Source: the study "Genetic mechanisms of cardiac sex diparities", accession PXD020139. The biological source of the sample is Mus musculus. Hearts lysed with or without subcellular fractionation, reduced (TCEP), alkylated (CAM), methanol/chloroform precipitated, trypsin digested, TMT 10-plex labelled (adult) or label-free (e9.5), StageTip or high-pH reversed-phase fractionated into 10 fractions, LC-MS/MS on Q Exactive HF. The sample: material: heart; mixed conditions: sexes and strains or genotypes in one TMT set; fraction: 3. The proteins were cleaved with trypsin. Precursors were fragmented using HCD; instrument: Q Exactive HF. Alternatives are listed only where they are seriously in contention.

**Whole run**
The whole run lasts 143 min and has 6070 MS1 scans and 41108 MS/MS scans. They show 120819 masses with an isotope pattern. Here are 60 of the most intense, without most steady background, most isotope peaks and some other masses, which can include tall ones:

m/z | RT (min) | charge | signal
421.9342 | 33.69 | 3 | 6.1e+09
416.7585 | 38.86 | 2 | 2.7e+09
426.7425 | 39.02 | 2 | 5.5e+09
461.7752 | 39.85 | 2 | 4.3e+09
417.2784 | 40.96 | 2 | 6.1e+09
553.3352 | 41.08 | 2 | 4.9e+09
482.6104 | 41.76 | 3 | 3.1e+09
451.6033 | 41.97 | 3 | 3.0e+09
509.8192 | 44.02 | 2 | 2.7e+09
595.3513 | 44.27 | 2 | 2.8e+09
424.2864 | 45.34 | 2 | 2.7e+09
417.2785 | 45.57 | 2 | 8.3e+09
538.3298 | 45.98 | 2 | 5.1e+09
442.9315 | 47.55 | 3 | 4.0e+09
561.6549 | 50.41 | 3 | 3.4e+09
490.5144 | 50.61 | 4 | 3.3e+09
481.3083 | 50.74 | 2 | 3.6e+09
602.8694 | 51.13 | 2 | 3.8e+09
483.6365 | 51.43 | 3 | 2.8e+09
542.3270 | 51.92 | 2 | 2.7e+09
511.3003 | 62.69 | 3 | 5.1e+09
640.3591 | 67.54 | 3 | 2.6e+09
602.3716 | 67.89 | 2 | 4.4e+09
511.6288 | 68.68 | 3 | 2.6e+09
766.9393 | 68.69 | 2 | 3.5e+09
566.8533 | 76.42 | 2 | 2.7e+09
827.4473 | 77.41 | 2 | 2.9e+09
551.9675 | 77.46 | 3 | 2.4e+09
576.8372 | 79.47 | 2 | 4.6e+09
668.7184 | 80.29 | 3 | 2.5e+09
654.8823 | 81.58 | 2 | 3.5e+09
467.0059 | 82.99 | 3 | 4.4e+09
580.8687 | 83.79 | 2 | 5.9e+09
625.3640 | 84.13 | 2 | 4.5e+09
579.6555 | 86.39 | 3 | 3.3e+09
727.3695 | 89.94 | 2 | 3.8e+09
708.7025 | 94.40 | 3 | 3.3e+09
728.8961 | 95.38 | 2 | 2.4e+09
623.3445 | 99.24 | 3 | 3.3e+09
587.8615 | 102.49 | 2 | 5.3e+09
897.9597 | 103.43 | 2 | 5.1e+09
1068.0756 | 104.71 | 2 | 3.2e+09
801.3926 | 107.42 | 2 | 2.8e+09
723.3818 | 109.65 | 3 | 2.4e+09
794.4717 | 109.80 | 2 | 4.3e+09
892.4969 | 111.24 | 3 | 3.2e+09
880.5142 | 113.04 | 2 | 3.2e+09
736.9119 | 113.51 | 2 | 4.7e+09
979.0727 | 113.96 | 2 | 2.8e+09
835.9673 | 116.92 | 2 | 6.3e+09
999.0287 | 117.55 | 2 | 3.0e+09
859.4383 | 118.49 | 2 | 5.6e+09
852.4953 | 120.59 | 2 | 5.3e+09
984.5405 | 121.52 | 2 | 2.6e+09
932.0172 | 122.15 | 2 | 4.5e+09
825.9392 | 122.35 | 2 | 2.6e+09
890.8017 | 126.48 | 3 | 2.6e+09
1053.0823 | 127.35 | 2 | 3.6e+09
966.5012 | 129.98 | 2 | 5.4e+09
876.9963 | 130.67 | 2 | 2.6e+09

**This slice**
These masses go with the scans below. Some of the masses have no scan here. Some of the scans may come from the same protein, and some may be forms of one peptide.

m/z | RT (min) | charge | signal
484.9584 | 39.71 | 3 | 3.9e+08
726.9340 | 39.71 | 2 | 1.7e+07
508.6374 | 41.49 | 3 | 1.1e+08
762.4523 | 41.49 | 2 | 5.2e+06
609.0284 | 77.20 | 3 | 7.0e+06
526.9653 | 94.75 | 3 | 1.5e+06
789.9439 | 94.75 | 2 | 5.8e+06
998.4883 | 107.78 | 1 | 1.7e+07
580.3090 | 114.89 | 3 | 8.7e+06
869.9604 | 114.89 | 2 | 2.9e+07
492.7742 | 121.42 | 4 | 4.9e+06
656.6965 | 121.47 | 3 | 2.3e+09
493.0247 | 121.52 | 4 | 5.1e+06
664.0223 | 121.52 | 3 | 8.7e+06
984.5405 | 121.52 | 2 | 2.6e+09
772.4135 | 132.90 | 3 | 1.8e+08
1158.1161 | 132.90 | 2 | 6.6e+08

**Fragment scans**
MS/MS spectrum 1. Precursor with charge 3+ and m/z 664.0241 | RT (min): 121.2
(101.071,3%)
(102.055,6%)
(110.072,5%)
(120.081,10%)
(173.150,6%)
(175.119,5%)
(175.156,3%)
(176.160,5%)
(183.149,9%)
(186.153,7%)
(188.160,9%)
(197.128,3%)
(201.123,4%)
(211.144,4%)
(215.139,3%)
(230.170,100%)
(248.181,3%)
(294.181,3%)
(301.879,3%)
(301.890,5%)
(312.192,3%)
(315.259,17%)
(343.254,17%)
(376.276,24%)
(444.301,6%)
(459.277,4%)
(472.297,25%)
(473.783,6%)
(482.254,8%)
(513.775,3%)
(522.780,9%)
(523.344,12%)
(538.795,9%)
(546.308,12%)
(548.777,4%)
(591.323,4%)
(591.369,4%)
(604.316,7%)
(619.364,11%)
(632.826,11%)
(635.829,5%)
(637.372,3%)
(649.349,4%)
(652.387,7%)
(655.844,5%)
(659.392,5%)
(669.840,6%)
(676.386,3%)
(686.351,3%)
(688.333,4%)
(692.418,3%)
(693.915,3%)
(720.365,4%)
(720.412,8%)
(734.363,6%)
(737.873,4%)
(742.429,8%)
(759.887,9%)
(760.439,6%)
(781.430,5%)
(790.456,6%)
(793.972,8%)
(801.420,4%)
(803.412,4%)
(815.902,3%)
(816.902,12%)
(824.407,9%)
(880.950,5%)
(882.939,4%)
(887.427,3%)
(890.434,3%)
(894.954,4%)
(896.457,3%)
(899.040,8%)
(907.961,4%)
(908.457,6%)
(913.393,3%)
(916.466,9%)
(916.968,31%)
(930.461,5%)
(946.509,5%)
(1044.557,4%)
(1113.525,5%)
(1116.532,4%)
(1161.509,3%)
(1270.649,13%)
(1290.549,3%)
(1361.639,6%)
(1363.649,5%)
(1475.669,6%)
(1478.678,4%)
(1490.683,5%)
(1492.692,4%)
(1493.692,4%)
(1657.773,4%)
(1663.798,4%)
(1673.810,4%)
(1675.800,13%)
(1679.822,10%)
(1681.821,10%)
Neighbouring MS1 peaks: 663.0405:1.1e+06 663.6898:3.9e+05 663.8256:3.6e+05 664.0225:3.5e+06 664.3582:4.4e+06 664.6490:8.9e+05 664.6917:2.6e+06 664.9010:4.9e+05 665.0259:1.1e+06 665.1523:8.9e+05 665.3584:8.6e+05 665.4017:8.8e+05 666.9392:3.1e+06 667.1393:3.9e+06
Best match: [+229.1629]-IEFTPEQIEEFK[+229.1629] + a sodium ion in place of a proton (+21.982 Da) (site open) [90%]
Ions assigned: 376.276 = y1 +K[+229.1629]; 523.344 = y2 +F; 652.387 = y3 +E; 803.412 = y4 +E[+21.9819]; 1044.557 = y6 +QI; 522.780 = y6^2+; 1270.649 = y8 +PE; 635.829 = y8^2+; 686.351 = y9^2+ +T; 759.887 = y10^2+ +F; 824.407 = y11^2+ +E; 343.254 = b1 +[+229.1629]-I; 472.297 = b2 +E; 619.364 = b3 +F; 720.412 = b4 +T; 946.509 = b6 +PE; 513.775 = y6-18^2+; 315.259 = a1; 444.301 = a2; 591.369 = a3; 692.418 = a4; 101.071 = immonium Q; 102.055 = immonium E; 120.081 = immonium F; 230.170 = intact tag

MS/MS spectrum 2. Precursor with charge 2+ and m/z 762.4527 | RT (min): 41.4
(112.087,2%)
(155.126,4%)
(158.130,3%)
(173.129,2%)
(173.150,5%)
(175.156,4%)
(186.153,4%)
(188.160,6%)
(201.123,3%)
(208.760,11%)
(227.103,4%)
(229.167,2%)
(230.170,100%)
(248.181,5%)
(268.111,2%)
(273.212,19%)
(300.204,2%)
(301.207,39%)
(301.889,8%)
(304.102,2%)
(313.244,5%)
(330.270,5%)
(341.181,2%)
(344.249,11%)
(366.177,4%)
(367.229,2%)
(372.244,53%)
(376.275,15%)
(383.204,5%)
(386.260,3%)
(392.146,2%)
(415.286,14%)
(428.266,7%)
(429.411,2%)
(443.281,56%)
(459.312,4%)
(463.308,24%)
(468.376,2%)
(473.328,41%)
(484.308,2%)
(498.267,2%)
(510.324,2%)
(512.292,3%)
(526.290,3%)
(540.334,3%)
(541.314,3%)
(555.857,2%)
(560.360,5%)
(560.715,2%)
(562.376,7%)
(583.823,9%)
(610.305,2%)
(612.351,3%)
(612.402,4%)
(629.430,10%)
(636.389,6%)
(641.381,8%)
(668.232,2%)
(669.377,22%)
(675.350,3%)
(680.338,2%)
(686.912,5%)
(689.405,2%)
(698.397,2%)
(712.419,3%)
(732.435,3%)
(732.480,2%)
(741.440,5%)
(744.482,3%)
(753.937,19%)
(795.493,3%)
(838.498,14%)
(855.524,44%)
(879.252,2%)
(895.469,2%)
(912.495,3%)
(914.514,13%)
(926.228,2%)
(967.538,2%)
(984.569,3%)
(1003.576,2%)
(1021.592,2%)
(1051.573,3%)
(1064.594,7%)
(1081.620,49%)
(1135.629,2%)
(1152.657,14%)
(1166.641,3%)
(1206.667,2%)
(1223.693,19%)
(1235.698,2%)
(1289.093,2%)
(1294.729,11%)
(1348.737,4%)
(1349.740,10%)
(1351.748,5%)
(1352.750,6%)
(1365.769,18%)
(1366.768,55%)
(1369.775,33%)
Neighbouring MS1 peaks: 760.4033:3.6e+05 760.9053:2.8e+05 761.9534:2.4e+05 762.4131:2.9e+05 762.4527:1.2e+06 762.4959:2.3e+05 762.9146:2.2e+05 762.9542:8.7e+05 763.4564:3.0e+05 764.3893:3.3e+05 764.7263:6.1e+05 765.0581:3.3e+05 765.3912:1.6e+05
Best match: [+229.1629]-AAAPEPERPK[+229.1629] [99%]
Ions assigned: 376.275 = y1 +K[+229.1629]; 473.328 = y2 +P; 629.430 = y3 +R; 855.524 = y5 +PE; 428.266 = y5^2+; 984.569 = y6 +E; 1081.620 = y7 +P; 541.314 = y7^2+; 1152.657 = y8 +A; 1223.693 = y9 +A; 612.351 = y9^2+; 301.207 = b1 +[+229.1629]-A; 372.244 = b2 +A; 443.281 = b3 +A; 540.334 = b4 +P; 669.377 = b5 +E; 895.469 = b7 +PE; 1051.573 = b8 +R; 526.290 = b8^2+; 612.402 = y3-17; 741.440 = y4-17; 838.498 = y5-17; 967.538 = y6-17; 1064.594 = y7-17; 1135.629 = y8-17; 1206.667 = y9-17; 273.212 = a1; 344.249 = a2; 415.286 = a3; 641.381 = a5; 753.937 = precursor-17^2+; 227.103 = int PE; 383.204 = int PER; 112.087 = immonium R-17; 230.170 = intact tag

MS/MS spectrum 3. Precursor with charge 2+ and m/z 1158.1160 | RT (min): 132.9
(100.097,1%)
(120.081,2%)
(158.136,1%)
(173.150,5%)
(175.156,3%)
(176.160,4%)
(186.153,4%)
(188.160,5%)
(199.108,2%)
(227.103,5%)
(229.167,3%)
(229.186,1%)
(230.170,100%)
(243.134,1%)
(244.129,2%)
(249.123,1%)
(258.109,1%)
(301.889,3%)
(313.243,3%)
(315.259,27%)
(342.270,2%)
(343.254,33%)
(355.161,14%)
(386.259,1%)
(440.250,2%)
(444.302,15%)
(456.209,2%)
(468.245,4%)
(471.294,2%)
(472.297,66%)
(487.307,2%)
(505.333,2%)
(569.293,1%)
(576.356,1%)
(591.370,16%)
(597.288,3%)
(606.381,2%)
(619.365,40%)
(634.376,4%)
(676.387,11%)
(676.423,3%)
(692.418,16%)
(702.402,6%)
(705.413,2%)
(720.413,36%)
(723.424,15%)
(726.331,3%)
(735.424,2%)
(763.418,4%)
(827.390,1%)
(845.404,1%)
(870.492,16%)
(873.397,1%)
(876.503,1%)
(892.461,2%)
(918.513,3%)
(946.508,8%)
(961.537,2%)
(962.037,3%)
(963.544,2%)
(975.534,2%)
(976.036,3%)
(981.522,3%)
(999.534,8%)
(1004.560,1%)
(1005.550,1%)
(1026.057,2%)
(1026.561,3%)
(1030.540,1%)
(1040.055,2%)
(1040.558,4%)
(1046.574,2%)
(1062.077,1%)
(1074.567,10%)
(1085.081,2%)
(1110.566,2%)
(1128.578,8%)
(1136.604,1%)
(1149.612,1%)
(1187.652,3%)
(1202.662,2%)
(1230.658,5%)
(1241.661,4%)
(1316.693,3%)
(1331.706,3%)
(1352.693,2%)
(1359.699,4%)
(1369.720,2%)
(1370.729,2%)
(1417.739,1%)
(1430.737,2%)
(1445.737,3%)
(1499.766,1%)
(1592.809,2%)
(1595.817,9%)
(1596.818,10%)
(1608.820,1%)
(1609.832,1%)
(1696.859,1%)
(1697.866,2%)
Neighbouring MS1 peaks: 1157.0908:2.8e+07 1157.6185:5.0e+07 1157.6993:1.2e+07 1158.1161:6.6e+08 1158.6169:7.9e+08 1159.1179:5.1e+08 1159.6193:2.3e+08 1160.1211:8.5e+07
Compared with scan 1, the neutral mass is about 325.17 Da heavier. Recurring here: that scan's b1, b2, b3, b4 and b6. Moved by the same mass: scan 1's y4 to 1128.578 (y7 here), y6 to 1369.720 (y9 here), y8 to 1595.817 (y11 here).
Best match: [+229.1629]-IEFTPEQIEEFK[+229.1629]EAF [99%]
Ions assigned: 723.424 = y4; 870.492 = y5 +F; 999.534 = y6 +E; 1128.578 = y7 +E; 1241.661 = y8 +I; 1369.720 = y9 +Q; 1595.817 = y11 +PE; 1696.859 = y12 +T; 343.254 = b1 +[+229.1629]-I; 472.297 = b2 +E; 619.365 = b3 +F; 720.413 = b4 +T; 946.508 = b6 +PE; 1074.567 = b7 +Q; 1187.652 = b8 +I; 1316.693 = b9 +E; 1445.737 = b10 +E; 1592.809 = b11 +F; 975.534 = b12^2+ +K[+229.1629]; 1040.055 = b13^2+ +E; 705.413 = y4-18; 981.522 = y6-18; 1110.566 = y7-18; 1352.693 = y9-17; 702.402 = b4-18; 315.259 = a1; 444.302 = a2; 591.370 = a3; 692.418 = a4; 918.513 = a6; 1046.574 = a7; 1417.739 = a10; 199.108 = int TP; 227.103 = int PE; 243.134 = int IE; 249.123 = int FT; 258.109 = int EQ; 355.161 = int PEQ; 456.209 = int TPEQ; 468.245 = int PEQI; 487.307 = int K[+229.1629]E; 505.333 = int FK[+229.1629]; 597.288 = int PEQIE; 634.376 = int EFK[+229.1629]; 726.331 = int PEQIEE; 763.418 = int EEFK[+229.1629]; 120.081 = immonium F; 230.170 = intact tag; 976.036 = b12^2+ isotope; 1040.558 = b13^2+ isotope; 1370.729 = y9 isotope; 1596.818 = y11 isotope; 1697.866 = y12 isotope

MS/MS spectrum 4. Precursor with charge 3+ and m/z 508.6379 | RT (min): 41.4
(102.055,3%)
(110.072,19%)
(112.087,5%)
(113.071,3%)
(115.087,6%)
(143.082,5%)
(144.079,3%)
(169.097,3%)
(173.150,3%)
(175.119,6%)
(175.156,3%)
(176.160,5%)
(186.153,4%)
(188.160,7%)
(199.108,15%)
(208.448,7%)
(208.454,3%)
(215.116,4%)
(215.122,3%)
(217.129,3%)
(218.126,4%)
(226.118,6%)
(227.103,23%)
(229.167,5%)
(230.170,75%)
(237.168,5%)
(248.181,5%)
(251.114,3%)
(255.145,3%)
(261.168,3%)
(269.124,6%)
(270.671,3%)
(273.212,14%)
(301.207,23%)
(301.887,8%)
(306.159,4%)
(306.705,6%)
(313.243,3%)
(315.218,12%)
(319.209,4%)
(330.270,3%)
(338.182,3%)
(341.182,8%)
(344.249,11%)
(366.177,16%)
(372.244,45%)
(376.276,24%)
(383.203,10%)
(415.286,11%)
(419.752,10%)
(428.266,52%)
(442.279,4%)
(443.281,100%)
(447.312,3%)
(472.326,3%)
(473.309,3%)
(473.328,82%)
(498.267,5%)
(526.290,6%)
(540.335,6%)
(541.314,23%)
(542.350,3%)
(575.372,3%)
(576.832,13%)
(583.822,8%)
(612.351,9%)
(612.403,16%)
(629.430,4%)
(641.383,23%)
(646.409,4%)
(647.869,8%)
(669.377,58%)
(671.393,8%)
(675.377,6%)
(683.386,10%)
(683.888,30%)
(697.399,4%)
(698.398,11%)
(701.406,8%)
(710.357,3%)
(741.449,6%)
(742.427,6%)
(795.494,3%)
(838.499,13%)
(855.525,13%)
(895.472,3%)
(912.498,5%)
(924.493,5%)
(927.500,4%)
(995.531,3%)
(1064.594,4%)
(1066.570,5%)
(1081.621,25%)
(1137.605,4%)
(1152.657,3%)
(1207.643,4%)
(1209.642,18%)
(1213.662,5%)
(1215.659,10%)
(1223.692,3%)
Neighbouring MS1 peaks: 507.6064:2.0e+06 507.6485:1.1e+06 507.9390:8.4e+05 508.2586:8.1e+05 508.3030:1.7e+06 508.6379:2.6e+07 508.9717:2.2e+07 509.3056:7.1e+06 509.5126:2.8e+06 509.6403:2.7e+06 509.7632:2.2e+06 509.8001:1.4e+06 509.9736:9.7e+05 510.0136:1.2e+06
Same neutral mass as scan 2, in a different charge state and at about the same time. The peaks in common include that scan's y3, y5, y5^2+, y7, y7^2+, y8, y9 and y9^2+.
Best match: [+229.1629]-AAAPEPERPK[+229.1629] [99%]
Ions assigned: 376.276 = y1 +K[+229.1629]; 473.328 = y2 +P; 237.168 = y2^2+; 629.430 = y3 +R; 315.218 = y3^2+; 855.525 = y5 +PE; 428.266 = y5^2+; 1081.621 = y7 +PE; 541.314 = y7^2+; 1152.657 = y8 +A; 576.832 = y8^2+; 1223.692 = y9 +A; 612.351 = y9^2+; 301.207 = b1 +[+229.1629]-A; 372.244 = b2 +A; 443.281 = b3 +A; 540.335 = b4 +P; 669.377 = b5 +E; 895.472 = b7 +PE; 526.290 = b8^2+ +R; 612.403 = y3-17; 306.705 = y3-17^2+; 741.449 = y4-17; 838.499 = y5-17; 419.752 = y5-17^2+; 1064.594 = y7-17; 273.212 = a1; 344.249 = a2; 415.286 = a3; 641.383 = a5; 115.087 = int AA-28; 143.082 = int AA; 169.097 = int AP; 199.108 = int PE-28; 227.103 = int PE; 383.203 = int PER; 102.055 = immonium E; 112.087 = immonium R-17; 230.170 = intact tag

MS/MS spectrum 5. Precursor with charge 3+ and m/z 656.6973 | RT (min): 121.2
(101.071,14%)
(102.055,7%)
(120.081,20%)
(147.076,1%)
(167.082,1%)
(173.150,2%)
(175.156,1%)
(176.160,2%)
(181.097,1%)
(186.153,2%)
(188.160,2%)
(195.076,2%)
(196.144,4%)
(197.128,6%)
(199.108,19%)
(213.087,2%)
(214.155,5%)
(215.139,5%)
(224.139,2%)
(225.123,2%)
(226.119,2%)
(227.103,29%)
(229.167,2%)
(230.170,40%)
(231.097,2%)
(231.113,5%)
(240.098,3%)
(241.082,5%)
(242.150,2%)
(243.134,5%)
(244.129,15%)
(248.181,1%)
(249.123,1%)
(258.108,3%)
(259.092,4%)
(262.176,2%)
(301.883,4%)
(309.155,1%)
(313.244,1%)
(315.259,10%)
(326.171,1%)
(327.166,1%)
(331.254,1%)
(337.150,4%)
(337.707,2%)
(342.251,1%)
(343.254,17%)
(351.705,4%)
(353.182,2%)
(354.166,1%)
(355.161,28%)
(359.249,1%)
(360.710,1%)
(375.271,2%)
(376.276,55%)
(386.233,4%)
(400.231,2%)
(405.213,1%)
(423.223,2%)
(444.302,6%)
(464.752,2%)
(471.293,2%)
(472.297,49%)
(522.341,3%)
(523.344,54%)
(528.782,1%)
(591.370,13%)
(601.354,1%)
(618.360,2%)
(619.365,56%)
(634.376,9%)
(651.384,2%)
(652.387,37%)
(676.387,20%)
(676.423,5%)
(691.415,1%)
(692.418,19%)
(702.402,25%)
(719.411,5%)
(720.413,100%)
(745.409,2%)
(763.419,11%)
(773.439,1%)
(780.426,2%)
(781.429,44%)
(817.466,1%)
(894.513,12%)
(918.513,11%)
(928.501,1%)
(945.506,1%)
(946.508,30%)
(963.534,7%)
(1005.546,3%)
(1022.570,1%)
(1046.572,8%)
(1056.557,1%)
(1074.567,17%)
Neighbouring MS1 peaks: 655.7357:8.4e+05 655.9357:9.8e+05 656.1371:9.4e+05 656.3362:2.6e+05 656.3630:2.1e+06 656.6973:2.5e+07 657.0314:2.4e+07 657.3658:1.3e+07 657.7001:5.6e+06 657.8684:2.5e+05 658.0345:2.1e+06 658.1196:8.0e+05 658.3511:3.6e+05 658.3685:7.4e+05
Against scan 1, the neutral mass is about 21.98 Da lighter. Shared peaks include scan 1's b1, b2, b3, b4, b6, y1, y2 and y3. Moved by the same mass: scan 1's y4 to 781.429, y6 to 1022.570.
Best match: [+229.1629]-IEFTPEQIEEFK[+229.1629] [99%]
Ions assigned: 376.276 = y1 +K[+229.1629]; 523.344 = y2 +F; 262.176 = y2^2+; 652.387 = y3 +E; 781.429 = y4 +E; 894.513 = y5 +I; 1022.570 = y6 +Q; 343.254 = b1 +[+229.1629]-I; 472.297 = b2 +E; 619.365 = b3 +F; 720.413 = b4 +T; 817.466 = b5 +P; 946.508 = b6 +E; 1074.567 = b7 +Q; 359.249 = y1-17; 634.376 = y3-18; 763.419 = y4-18; 1005.546 = y6-17; 601.354 = b3-18; 702.402 = b4-18; 928.501 = b6-18; 1056.557 = b7-18; 315.259 = a1; 444.302 = a2; 591.370 = a3; 692.418 = a4; 918.513 = a6; 1046.572 = a7; 181.097 = int TP-18; 199.108 = int TP; 214.155 = int QI-28; 215.139 = int IE-28; 225.123 = int IE-18; 227.103 = int PE; 231.097 = int EE-28; 231.113 = int FT-18; 240.098 = int EQ-18; 241.082 = int EE-18; 242.150 = int QI; 243.134 = int IE; 249.123 = int FT; 258.108 = int EQ; 259.092 = int EE; 337.150 = int PEQ-18; 355.161 = int PEQ; 101.071 = immonium Q; 102.055 = immonium E; 120.081 = immonium F; 230.170 = intact tag

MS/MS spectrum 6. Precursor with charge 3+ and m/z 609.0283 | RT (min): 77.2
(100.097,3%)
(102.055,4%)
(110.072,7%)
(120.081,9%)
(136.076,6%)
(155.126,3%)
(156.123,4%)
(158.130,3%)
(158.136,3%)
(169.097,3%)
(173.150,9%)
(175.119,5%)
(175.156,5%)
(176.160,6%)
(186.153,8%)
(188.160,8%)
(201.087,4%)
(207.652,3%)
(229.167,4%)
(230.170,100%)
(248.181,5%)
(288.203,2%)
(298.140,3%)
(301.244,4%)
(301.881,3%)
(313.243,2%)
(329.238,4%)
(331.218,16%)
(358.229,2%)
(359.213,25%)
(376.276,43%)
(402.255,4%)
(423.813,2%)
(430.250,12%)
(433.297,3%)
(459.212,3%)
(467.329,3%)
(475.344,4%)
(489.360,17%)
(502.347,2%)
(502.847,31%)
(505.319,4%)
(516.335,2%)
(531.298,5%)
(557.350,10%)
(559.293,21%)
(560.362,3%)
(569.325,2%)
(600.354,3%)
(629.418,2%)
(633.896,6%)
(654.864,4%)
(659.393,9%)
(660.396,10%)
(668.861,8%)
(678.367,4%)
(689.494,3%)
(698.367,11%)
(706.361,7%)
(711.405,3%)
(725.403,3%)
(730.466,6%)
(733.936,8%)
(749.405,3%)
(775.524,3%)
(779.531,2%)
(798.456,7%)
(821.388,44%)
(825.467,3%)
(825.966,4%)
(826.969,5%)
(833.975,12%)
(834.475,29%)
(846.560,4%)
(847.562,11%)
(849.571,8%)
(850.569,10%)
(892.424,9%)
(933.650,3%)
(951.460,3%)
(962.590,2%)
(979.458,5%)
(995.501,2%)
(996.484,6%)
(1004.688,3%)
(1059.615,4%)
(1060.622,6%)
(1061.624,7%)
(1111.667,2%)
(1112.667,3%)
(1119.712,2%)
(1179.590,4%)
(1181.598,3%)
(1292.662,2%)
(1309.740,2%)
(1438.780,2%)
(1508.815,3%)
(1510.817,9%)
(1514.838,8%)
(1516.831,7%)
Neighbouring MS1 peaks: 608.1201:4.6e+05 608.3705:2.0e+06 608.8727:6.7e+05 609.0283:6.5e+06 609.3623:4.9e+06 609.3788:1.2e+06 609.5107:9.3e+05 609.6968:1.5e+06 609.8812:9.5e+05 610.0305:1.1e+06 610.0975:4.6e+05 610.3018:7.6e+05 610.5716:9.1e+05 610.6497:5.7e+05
Best match: [+229.1629]-EAEFDASK[+229.1629]IK[+229.1629] [99%]
Ions assigned: 376.276 = y1 +K[+229.1629]; 489.360 = y2 +I; 423.813 = y3^2+ +K[+229.1629]; 933.650 = y4 +S; 467.329 = y4^2+; 1004.688 = y5 +A; 502.847 = y5^2+; 1119.712 = y6 +D; 560.362 = y6^2+; 633.896 = y7^2+ +F; 733.936 = y9^2+ +AE; 359.213 = b1 +[+229.1629]-E; 430.250 = b2 +A; 559.293 = b3 +E; 706.361 = b4 +F; 821.388 = b5 +D; 892.424 = b6 +A; 979.458 = b7 +S; 668.861 = b8^2+ +K[+229.1629]; 725.403 = b9^2+ +I; 331.218 = a1; 402.255 = a2; 531.298 = a3; 678.367 = a4; 951.460 = a7; 516.335 = int ASK[+229.1629]; 629.418 = int ASK[+229.1629]I; 102.055 = immonium E; 120.081 = immonium F; 230.170 = intact tag

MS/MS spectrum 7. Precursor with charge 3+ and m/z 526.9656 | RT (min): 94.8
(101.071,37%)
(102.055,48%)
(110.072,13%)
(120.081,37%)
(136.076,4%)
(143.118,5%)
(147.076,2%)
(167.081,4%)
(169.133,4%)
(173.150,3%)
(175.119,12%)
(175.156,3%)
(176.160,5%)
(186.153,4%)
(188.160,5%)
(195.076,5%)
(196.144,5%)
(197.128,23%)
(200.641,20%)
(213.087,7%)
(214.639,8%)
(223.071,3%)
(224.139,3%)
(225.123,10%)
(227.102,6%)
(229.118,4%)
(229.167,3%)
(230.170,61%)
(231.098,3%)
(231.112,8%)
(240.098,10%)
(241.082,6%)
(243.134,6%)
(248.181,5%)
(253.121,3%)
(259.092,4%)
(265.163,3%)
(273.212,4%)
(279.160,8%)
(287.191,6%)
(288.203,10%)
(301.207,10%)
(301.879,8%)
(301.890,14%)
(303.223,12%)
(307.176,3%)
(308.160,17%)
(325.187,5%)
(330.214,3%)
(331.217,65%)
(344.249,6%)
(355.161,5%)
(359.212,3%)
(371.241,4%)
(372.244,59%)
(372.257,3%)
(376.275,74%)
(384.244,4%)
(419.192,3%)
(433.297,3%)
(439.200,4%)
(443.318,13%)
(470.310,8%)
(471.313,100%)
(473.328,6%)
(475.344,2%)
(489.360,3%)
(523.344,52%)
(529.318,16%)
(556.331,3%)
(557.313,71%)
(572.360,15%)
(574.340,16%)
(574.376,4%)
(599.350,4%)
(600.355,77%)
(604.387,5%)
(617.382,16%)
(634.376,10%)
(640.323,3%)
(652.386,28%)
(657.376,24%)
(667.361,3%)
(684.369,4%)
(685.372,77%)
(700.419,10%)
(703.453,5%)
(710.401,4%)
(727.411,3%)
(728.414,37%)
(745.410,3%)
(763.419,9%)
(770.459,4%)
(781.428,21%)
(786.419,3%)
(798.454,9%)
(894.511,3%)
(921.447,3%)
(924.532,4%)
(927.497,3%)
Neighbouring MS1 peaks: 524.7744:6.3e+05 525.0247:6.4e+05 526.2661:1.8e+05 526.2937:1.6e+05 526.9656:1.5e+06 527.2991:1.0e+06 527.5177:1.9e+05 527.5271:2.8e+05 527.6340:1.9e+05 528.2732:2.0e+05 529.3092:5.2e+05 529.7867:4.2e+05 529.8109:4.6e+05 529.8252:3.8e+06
Relative to scan 5, the neutral mass is about 389.20 Da lighter. The peaks in common include that scan's y1, y2, y3, y4 and y5. Moved by the same mass: scan 5's b4 to 331.217 (b1 here), b6 to 557.313 (b3 here), b7 to 685.372 (b4 here).
Best match: [+229.1629]-TPEQIEEFK[+229.1629] [99%]
Ions assigned: 376.275 = y1 +K[+229.1629]; 523.344 = y2 +F; 652.386 = y3 +E; 781.428 = y4 +E; 894.511 = y5 +I; 331.217 = b1 +[+229.1629]-T; 557.313 = b3 +PE; 685.372 = b4 +Q; 798.454 = b5 +I; 927.497 = b6 +E; 634.376 = y3-18; 763.419 = y4-18; 667.361 = b4-18; 303.223 = a1; 529.318 = a3; 657.376 = a4; 770.459 = a5; 355.161 = int PEQ; 101.071 = immonium Q; 102.055 = immonium E; 120.081 = immonium F; 230.170 = intact tag

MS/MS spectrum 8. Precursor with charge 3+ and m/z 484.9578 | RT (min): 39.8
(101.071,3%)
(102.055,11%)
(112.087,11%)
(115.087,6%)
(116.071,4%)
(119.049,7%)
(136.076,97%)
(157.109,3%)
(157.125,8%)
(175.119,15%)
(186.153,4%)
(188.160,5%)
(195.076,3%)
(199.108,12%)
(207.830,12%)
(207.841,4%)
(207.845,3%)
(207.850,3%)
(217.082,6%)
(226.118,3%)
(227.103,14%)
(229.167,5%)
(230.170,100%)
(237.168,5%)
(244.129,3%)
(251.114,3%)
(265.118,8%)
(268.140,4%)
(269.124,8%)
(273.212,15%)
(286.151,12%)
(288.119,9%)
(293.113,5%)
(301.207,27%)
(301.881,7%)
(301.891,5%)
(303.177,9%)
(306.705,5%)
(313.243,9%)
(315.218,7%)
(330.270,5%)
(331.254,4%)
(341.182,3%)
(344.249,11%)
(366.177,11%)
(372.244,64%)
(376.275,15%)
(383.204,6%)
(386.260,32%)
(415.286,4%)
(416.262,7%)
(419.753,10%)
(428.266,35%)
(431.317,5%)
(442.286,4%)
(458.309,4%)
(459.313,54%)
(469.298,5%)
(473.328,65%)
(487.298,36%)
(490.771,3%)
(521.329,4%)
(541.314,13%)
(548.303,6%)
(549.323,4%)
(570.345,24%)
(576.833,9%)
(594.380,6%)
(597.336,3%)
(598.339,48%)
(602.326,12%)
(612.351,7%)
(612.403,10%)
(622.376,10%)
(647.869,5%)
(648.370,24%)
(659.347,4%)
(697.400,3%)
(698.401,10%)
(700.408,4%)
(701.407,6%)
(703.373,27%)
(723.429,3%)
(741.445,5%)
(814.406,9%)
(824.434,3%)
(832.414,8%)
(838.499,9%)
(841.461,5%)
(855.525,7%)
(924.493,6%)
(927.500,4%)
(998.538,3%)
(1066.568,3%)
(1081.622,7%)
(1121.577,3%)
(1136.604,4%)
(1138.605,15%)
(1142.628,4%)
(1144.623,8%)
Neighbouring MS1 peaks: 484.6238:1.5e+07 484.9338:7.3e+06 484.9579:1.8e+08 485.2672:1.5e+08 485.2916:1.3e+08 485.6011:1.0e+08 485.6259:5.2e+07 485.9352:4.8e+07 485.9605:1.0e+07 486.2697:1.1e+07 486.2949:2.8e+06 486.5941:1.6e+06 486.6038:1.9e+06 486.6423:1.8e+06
Relative to scan 2, this peptide measures about 71.04 Da lighter. The peaks in common include that scan's b1, b2, y1, y2, y5, y5^2+, y7 and y7^2+. Moved by the same mass, divided by the ion's charge: scan 2's b4 to 469.298 (b3 here), b5 to 598.339 (b4 here), b7 to 824.434 (b6 here), b8^2+ to 490.771 (b7^2+ here), y9^2+ to 576.833 (y8^2+ here).
Best match: [+229.1629]-AAPEPERPK[+229.1629] [99%]
Ions assigned: 376.275 = y1 +K[+229.1629]; 473.328 = y2 +P; 237.168 = y2^2+; 315.218 = y3^2+ +R; 855.525 = y5 +PE; 428.266 = y5^2+; 1081.622 = y7 +PE; 541.314 = y7^2+; 576.833 = y8^2+ +A; 301.207 = b1 +[+229.1629]-A; 372.244 = b2 +A; 469.298 = b3 +P; 598.339 = b4 +E; 824.434 = b6 +PE; 490.771 = b7^2+ +R; 612.403 = y3-17; 306.705 = y3-17^2+; 741.445 = y4-17; 838.499 = y5-17; 419.753 = y5-17^2+; 273.212 = a1; 344.249 = a2; 570.345 = a4; 383.204 = int PER; 102.055 = immonium E; 112.087 = immonium R-17; 230.170 = intact tag

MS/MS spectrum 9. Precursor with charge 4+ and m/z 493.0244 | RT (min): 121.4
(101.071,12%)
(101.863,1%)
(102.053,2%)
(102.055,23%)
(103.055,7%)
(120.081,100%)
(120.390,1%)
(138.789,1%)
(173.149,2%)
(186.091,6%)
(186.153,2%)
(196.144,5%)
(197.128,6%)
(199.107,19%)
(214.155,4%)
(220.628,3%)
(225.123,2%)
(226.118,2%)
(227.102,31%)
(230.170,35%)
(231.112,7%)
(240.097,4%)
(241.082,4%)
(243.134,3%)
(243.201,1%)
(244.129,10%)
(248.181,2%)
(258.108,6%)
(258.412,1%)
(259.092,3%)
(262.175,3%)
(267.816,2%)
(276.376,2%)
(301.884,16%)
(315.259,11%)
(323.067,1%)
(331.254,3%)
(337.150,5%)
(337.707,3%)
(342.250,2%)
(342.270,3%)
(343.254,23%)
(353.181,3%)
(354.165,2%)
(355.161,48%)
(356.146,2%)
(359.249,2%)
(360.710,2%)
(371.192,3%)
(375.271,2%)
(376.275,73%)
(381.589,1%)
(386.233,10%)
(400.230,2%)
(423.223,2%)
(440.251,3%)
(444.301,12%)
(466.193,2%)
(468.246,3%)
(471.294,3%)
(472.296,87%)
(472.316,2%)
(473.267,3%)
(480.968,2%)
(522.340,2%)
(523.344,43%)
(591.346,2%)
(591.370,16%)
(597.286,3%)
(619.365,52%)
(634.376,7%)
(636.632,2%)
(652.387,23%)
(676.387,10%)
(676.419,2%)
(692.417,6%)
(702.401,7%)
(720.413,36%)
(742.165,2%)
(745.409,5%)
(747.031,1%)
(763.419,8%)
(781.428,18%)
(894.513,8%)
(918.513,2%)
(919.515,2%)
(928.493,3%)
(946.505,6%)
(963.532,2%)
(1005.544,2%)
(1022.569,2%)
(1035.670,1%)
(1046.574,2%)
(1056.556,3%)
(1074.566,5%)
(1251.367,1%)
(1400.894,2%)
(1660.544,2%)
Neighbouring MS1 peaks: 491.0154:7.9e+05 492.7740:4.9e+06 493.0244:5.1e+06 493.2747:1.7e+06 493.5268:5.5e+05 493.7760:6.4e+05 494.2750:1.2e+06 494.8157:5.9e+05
Best match: [+229.1629]-IEFTPEQIEEFK[+229.1629] isolated at M+1 [99%]
Ions assigned: 376.275 = y1 +K[+229.1629]; 523.344 = y2 +F; 262.175 = y2^2+; 652.387 = y3 +E; 781.428 = y4 +E; 894.513 = y5 +I; 1022.569 = y6 +Q; 343.254 = b1 +[+229.1629]-I; 472.296 = b2 +E; 619.365 = b3 +F; 720.413 = b4 +T; 946.505 = b6 +PE; 1074.566 = b7 +Q; 359.249 = y1-17; 634.376 = y3-18; 763.419 = y4-18; 1005.544 = y6-17; 702.401 = b4-18; 928.493 = b6-18; 1056.556 = b7-18; 315.259 = a1; 444.301 = a2; 591.370 = a3; 692.417 = a4; 918.513 = a6; 1046.574 = a7; 199.107 = int TP; 225.123 = int IE-18; 227.102 = int PE; 240.097 = int EQ-18; 241.082 = int EE-18; 243.134 = int IE; 258.108 = int EQ; 259.092 = int EE; 337.150 = int PEQ-18; 353.181 = int EQI-18; 355.161 = int PEQ; 371.192 = int EQI; 468.246 = int PEQI; 597.286 = int PEQIE; 101.071 = immonium Q; 102.055 = immonium E; 120.081 = immonium F; 230.170 = intact tag; 919.515 = a6 isotope

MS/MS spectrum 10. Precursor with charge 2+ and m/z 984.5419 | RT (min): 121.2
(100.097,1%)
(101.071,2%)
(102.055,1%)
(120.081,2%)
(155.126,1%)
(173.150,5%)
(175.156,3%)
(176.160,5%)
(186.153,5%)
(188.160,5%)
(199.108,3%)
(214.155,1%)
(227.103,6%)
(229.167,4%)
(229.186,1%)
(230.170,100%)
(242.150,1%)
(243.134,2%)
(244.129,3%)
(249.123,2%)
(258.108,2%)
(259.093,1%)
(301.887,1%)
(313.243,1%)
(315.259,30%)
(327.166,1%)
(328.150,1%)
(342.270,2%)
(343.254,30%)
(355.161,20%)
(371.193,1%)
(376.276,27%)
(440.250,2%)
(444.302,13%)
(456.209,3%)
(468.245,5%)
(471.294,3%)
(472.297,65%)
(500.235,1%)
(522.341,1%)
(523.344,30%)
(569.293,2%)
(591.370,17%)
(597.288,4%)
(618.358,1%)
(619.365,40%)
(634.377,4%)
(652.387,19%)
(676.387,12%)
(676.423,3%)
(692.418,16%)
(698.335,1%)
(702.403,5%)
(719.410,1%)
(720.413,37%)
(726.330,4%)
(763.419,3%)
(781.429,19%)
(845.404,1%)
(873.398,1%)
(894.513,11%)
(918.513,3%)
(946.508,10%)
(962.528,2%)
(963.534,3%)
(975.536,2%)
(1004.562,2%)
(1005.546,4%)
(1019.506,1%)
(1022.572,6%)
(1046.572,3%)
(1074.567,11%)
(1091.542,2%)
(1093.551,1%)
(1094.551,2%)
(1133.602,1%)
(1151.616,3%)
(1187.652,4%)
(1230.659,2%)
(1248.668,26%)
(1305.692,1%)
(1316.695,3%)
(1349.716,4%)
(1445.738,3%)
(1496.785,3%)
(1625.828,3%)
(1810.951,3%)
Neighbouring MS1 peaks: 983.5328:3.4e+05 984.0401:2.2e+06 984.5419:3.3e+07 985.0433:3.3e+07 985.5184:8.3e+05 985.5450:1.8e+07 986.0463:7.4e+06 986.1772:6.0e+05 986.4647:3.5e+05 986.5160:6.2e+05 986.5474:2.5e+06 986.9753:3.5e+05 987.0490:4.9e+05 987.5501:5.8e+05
Same neutral mass as scan 5, in a different charge state and at about the same time. The peaks in common include that scan's b6, b7, y1, y2, y3, y4, y5 and y6.
Best match: [+229.1629]-IEFTPEQIEEFK[+229.1629] [99%]
Ions assigned: 376.276 = y1 +K[+229.1629]; 523.344 = y2 +F; 652.387 = y3 +E; 781.429 = y4 +E; 894.513 = y5 +I; 1022.572 = y6 +Q; 1151.616 = y7 +E; 1248.668 = y8 +P; 1349.716 = y9 +T; 1496.785 = y10 +F; 1625.828 = y11 +E; 343.254 = b1 +[+229.1629]-I; 472.297 = b2 +E; 619.365 = b3 +F; 720.413 = b4 +T; 946.508 = b6 +PE; 1074.567 = b7 +Q; 1187.652 = b8 +I; 1316.695 = b9 +E; 1445.738 = b10 +E; 634.377 = y3-18; 763.419 = y4-18; 1004.562 = y6-18; 1005.546 = y6-17; 1133.602 = y7-18; 1230.659 = y8-18; 702.403 = b4-18; 315.259 = a1; 444.302 = a2; 591.370 = a3; 692.418 = a4; 918.513 = a6; 1046.572 = a7; 975.536 = precursor-18^2+; 199.108 = int TP; 214.155 = int QI-28; 227.103 = int PE; 242.150 = int QI; 243.134 = int IE; 249.123 = int FT; 258.108 = int EQ; 259.093 = int EE; 328.150 = int TPE; 355.161 = int PEQ; 371.193 = int EQI; 456.209 = int TPEQ; 468.245 = int PEQI; 500.235 = int EQIE; 597.288 = int PEQIE; 726.330 = int PEQIEE; 101.071 = immonium Q; 102.055 = immonium E; 120.081 = immonium F; 230.170 = intact tag

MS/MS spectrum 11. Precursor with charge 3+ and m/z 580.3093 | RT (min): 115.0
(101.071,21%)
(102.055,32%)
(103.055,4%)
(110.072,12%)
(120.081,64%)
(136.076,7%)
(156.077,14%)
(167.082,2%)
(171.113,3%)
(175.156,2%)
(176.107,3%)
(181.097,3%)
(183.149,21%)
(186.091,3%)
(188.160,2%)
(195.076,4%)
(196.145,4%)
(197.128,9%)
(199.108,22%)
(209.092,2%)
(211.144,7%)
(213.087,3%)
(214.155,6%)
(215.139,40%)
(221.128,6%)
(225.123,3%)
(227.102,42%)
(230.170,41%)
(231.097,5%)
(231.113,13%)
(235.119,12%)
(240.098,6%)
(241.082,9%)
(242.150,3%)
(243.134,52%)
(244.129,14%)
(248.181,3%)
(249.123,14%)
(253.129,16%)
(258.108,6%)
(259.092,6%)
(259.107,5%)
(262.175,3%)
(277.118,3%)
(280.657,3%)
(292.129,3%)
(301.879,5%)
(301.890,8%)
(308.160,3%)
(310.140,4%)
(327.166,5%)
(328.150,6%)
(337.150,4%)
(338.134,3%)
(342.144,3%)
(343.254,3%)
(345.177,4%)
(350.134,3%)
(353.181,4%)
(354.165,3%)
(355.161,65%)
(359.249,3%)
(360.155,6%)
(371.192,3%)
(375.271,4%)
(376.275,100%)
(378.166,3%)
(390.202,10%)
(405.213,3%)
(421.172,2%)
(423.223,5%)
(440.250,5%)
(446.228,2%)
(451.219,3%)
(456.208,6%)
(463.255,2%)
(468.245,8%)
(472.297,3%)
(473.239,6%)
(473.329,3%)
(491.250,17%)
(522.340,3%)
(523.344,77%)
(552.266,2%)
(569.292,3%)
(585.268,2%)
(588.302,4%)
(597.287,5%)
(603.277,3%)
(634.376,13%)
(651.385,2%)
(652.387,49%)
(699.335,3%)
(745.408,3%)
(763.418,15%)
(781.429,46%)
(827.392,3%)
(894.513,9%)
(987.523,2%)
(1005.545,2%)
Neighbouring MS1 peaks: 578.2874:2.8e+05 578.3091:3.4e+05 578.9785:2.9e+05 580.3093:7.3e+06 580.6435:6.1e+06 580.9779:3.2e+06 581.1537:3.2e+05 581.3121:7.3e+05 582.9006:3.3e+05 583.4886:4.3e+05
Relative to scan 10, this peptide measures about 229.16 Da lighter. Recurring here: scan 10's y1, y2, y3, y4 and y5. Moved by the same mass: that scan's b2 to 243.134, b3 to 390.202, b4 to 491.250.
Best match: IEFTPEQIEEFK[+229.1629] [99%]
Ions assigned: 376.275 = y1 +K[+229.1629]; 523.344 = y2 +F; 262.175 = y2^2+; 652.387 = y3 +E; 781.429 = y4 +E; 894.513 = y5 +I; 243.134 = b2 +IE; 390.202 = b3 +F; 491.250 = b4 +T; 588.302 = b5 +P; 359.249 = y1-17; 634.376 = y3-18; 763.418 = y4-18; 1005.545 = y6-17; 225.123 = b2-18; 473.239 = b4-18; 699.335 = b6-18; 827.392 = b7-18; 215.139 = a2; 463.255 = a4; 171.113 = int TP-28; 181.097 = int TP-18; 199.108 = int TP; 209.092 = int PE-18; 214.155 = int QI-28; 221.128 = int FT-28; 227.102 = int PE; 231.097 = int EE-28; 231.113 = int FT-18; 240.098 = int EQ-18; 241.082 = int EE-18; 242.150 = int QI; 249.123 = int FT; 258.108 = int EQ; 259.092 = int EE; 259.107 = int EF-18; 277.118 = int EF; 310.140 = int TPE-18; 328.150 = int TPE; 337.150 = int PEQ-18; 353.181 = int EQI-18; 355.161 = int PEQ; 360.155 = int EFT-18; 371.192 = int EQI; 378.166 = int EFT; 456.208 = int TPEQ; 468.245 = int PEQI; 597.287 = int PEQIE; 101.071 = immonium Q; 102.055 = immonium E; 120.081 = immonium F; 230.170 = intact tag

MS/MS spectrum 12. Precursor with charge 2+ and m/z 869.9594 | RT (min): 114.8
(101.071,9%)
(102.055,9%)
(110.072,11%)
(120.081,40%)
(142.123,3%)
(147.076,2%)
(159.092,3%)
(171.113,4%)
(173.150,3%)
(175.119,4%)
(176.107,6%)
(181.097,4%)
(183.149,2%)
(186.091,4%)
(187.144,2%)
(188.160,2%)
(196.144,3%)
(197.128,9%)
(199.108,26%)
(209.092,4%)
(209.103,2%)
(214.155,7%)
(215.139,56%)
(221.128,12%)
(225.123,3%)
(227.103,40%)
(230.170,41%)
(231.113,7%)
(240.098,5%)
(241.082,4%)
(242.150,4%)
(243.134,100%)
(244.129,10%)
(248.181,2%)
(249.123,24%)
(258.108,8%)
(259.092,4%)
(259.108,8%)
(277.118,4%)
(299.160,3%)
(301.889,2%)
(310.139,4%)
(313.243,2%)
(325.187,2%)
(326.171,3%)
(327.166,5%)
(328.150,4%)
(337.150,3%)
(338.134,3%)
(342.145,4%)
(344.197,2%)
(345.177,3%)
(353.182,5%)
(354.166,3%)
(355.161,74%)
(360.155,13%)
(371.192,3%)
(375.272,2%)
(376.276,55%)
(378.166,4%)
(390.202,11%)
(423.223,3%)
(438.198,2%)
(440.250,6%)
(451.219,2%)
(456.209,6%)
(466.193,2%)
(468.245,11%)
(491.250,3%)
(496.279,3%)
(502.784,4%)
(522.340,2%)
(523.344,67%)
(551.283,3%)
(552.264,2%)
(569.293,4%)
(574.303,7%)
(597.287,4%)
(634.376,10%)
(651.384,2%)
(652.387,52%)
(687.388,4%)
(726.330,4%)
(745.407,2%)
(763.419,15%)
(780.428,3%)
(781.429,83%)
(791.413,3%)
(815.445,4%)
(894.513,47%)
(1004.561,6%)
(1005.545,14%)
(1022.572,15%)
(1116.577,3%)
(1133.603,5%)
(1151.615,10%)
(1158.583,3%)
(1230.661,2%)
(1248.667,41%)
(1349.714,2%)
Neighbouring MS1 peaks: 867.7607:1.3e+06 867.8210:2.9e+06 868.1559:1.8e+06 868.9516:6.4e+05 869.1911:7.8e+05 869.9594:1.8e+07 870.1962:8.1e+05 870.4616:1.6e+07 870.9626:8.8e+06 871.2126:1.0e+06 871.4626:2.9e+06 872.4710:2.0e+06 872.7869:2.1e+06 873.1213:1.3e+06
The same neutral mass as scan 11, in a different charge state and at about the same time. The peaks in common include that scan's b2, b3, b4, y1, y2, y3, y4 and y5.
Best match: IEFTPEQIEEFK[+229.1629] [99%]
Ions assigned: 376.276 = y1 +K[+229.1629]; 523.344 = y2 +F; 652.387 = y3 +E; 781.429 = y4 +E; 894.513 = y5 +I; 1022.572 = y6 +Q; 1151.615 = y7 +E; 1248.667 = y8 +P; 1349.714 = y9 +T; 243.134 = b2 +IE; 390.202 = b3 +F; 491.250 = b4 +T; 634.376 = y3-18; 763.419 = y4-18; 1004.561 = y6-18; 1005.545 = y6-17; 502.784 = y6-18^2+; 1133.603 = y7-18; 1230.661 = y8-18; 225.123 = b2-18; 215.139 = a2; 171.113 = int TP-28; 181.097 = int TP-18; 199.108 = int TP; 209.092 = int PE-18; 214.155 = int QI-28; 221.128 = int FT-28; 227.103 = int PE; 231.113 = int FT-18; 240.098 = int EQ-18; 241.082 = int EE-18; 242.150 = int QI; 249.123 = int FT; 258.108 = int EQ; 259.092 = int EE; 259.108 = int EF-18; 277.118 = int EF; 310.139 = int TPE-18; 328.150 = int TPE; 337.150 = int PEQ-18; 353.182 = int EQI-18; 355.161 = int PEQ; 360.155 = int EFT-18; 371.192 = int EQI; 378.166 = int EFT; 456.209 = int TPEQ; 468.245 = int PEQI; 597.287 = int PEQIE; 726.330 = int PEQIEE; 101.071 = immonium Q; 102.055 = immonium E; 120.081 = immonium F; 230.170 = intact tag

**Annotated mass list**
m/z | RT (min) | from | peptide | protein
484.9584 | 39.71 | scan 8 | [+229.1629]-AAPEPERPK[+229.1629] | Myl3
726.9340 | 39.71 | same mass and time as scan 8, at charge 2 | [+229.1629]-AAPEPERPK[+229.1629] | Myl3
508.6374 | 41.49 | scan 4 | [+229.1629]-AAAPEPERPK[+229.1629] | Myl3
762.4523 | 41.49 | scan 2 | [+229.1629]-AAAPEPERPK[+229.1629] | Myl3
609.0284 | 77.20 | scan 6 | [+229.1629]-EAEFDASK[+229.1629]IK[+229.1629] | Myl3
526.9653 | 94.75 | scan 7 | [+229.1629]-TPEQIEEFK[+229.1629] | Myl3
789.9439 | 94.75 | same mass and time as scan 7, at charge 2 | [+229.1629]-TPEQIEEFK[+229.1629] | Myl3
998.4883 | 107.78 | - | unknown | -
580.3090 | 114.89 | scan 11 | IEFTPEQIEEFK[+229.1629] | Myl3
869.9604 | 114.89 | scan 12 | IEFTPEQIEEFK[+229.1629] | Myl3
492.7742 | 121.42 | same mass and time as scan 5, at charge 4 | [+229.1629]-IEFTPEQIEEFK[+229.1629] | Myl3
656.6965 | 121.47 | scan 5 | [+229.1629]-IEFTPEQIEEFK[+229.1629] | Myl3
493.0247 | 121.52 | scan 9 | [+229.1629]-IEFTPEQIEEFK[+229.1629] isolated at M+1 | Myl3
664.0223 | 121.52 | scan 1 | [+229.1629]-IEFTPEQIEEFK[+229.1629] with a sodium ion in place of a proton (+21.982 Da); the site is not settled | Myl3
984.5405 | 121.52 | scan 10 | [+229.1629]-IEFTPEQIEEFK[+229.1629] | Myl3
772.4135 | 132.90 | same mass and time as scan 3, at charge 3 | [+229.1629]-IEFTPEQIEEFK[+229.1629]EAF | Myl3
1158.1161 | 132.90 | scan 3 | [+229.1629]-IEFTPEQIEEFK[+229.1629]EAF | Myl3

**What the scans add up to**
- Scans 1, 2, 3, 4, 5, 6, 7, 8, 9, 10, 11 and 12: 6 peptides of Myosin light chain 3 (Myl3, P09542). These scans cover residues 33-67 of its 204 residues.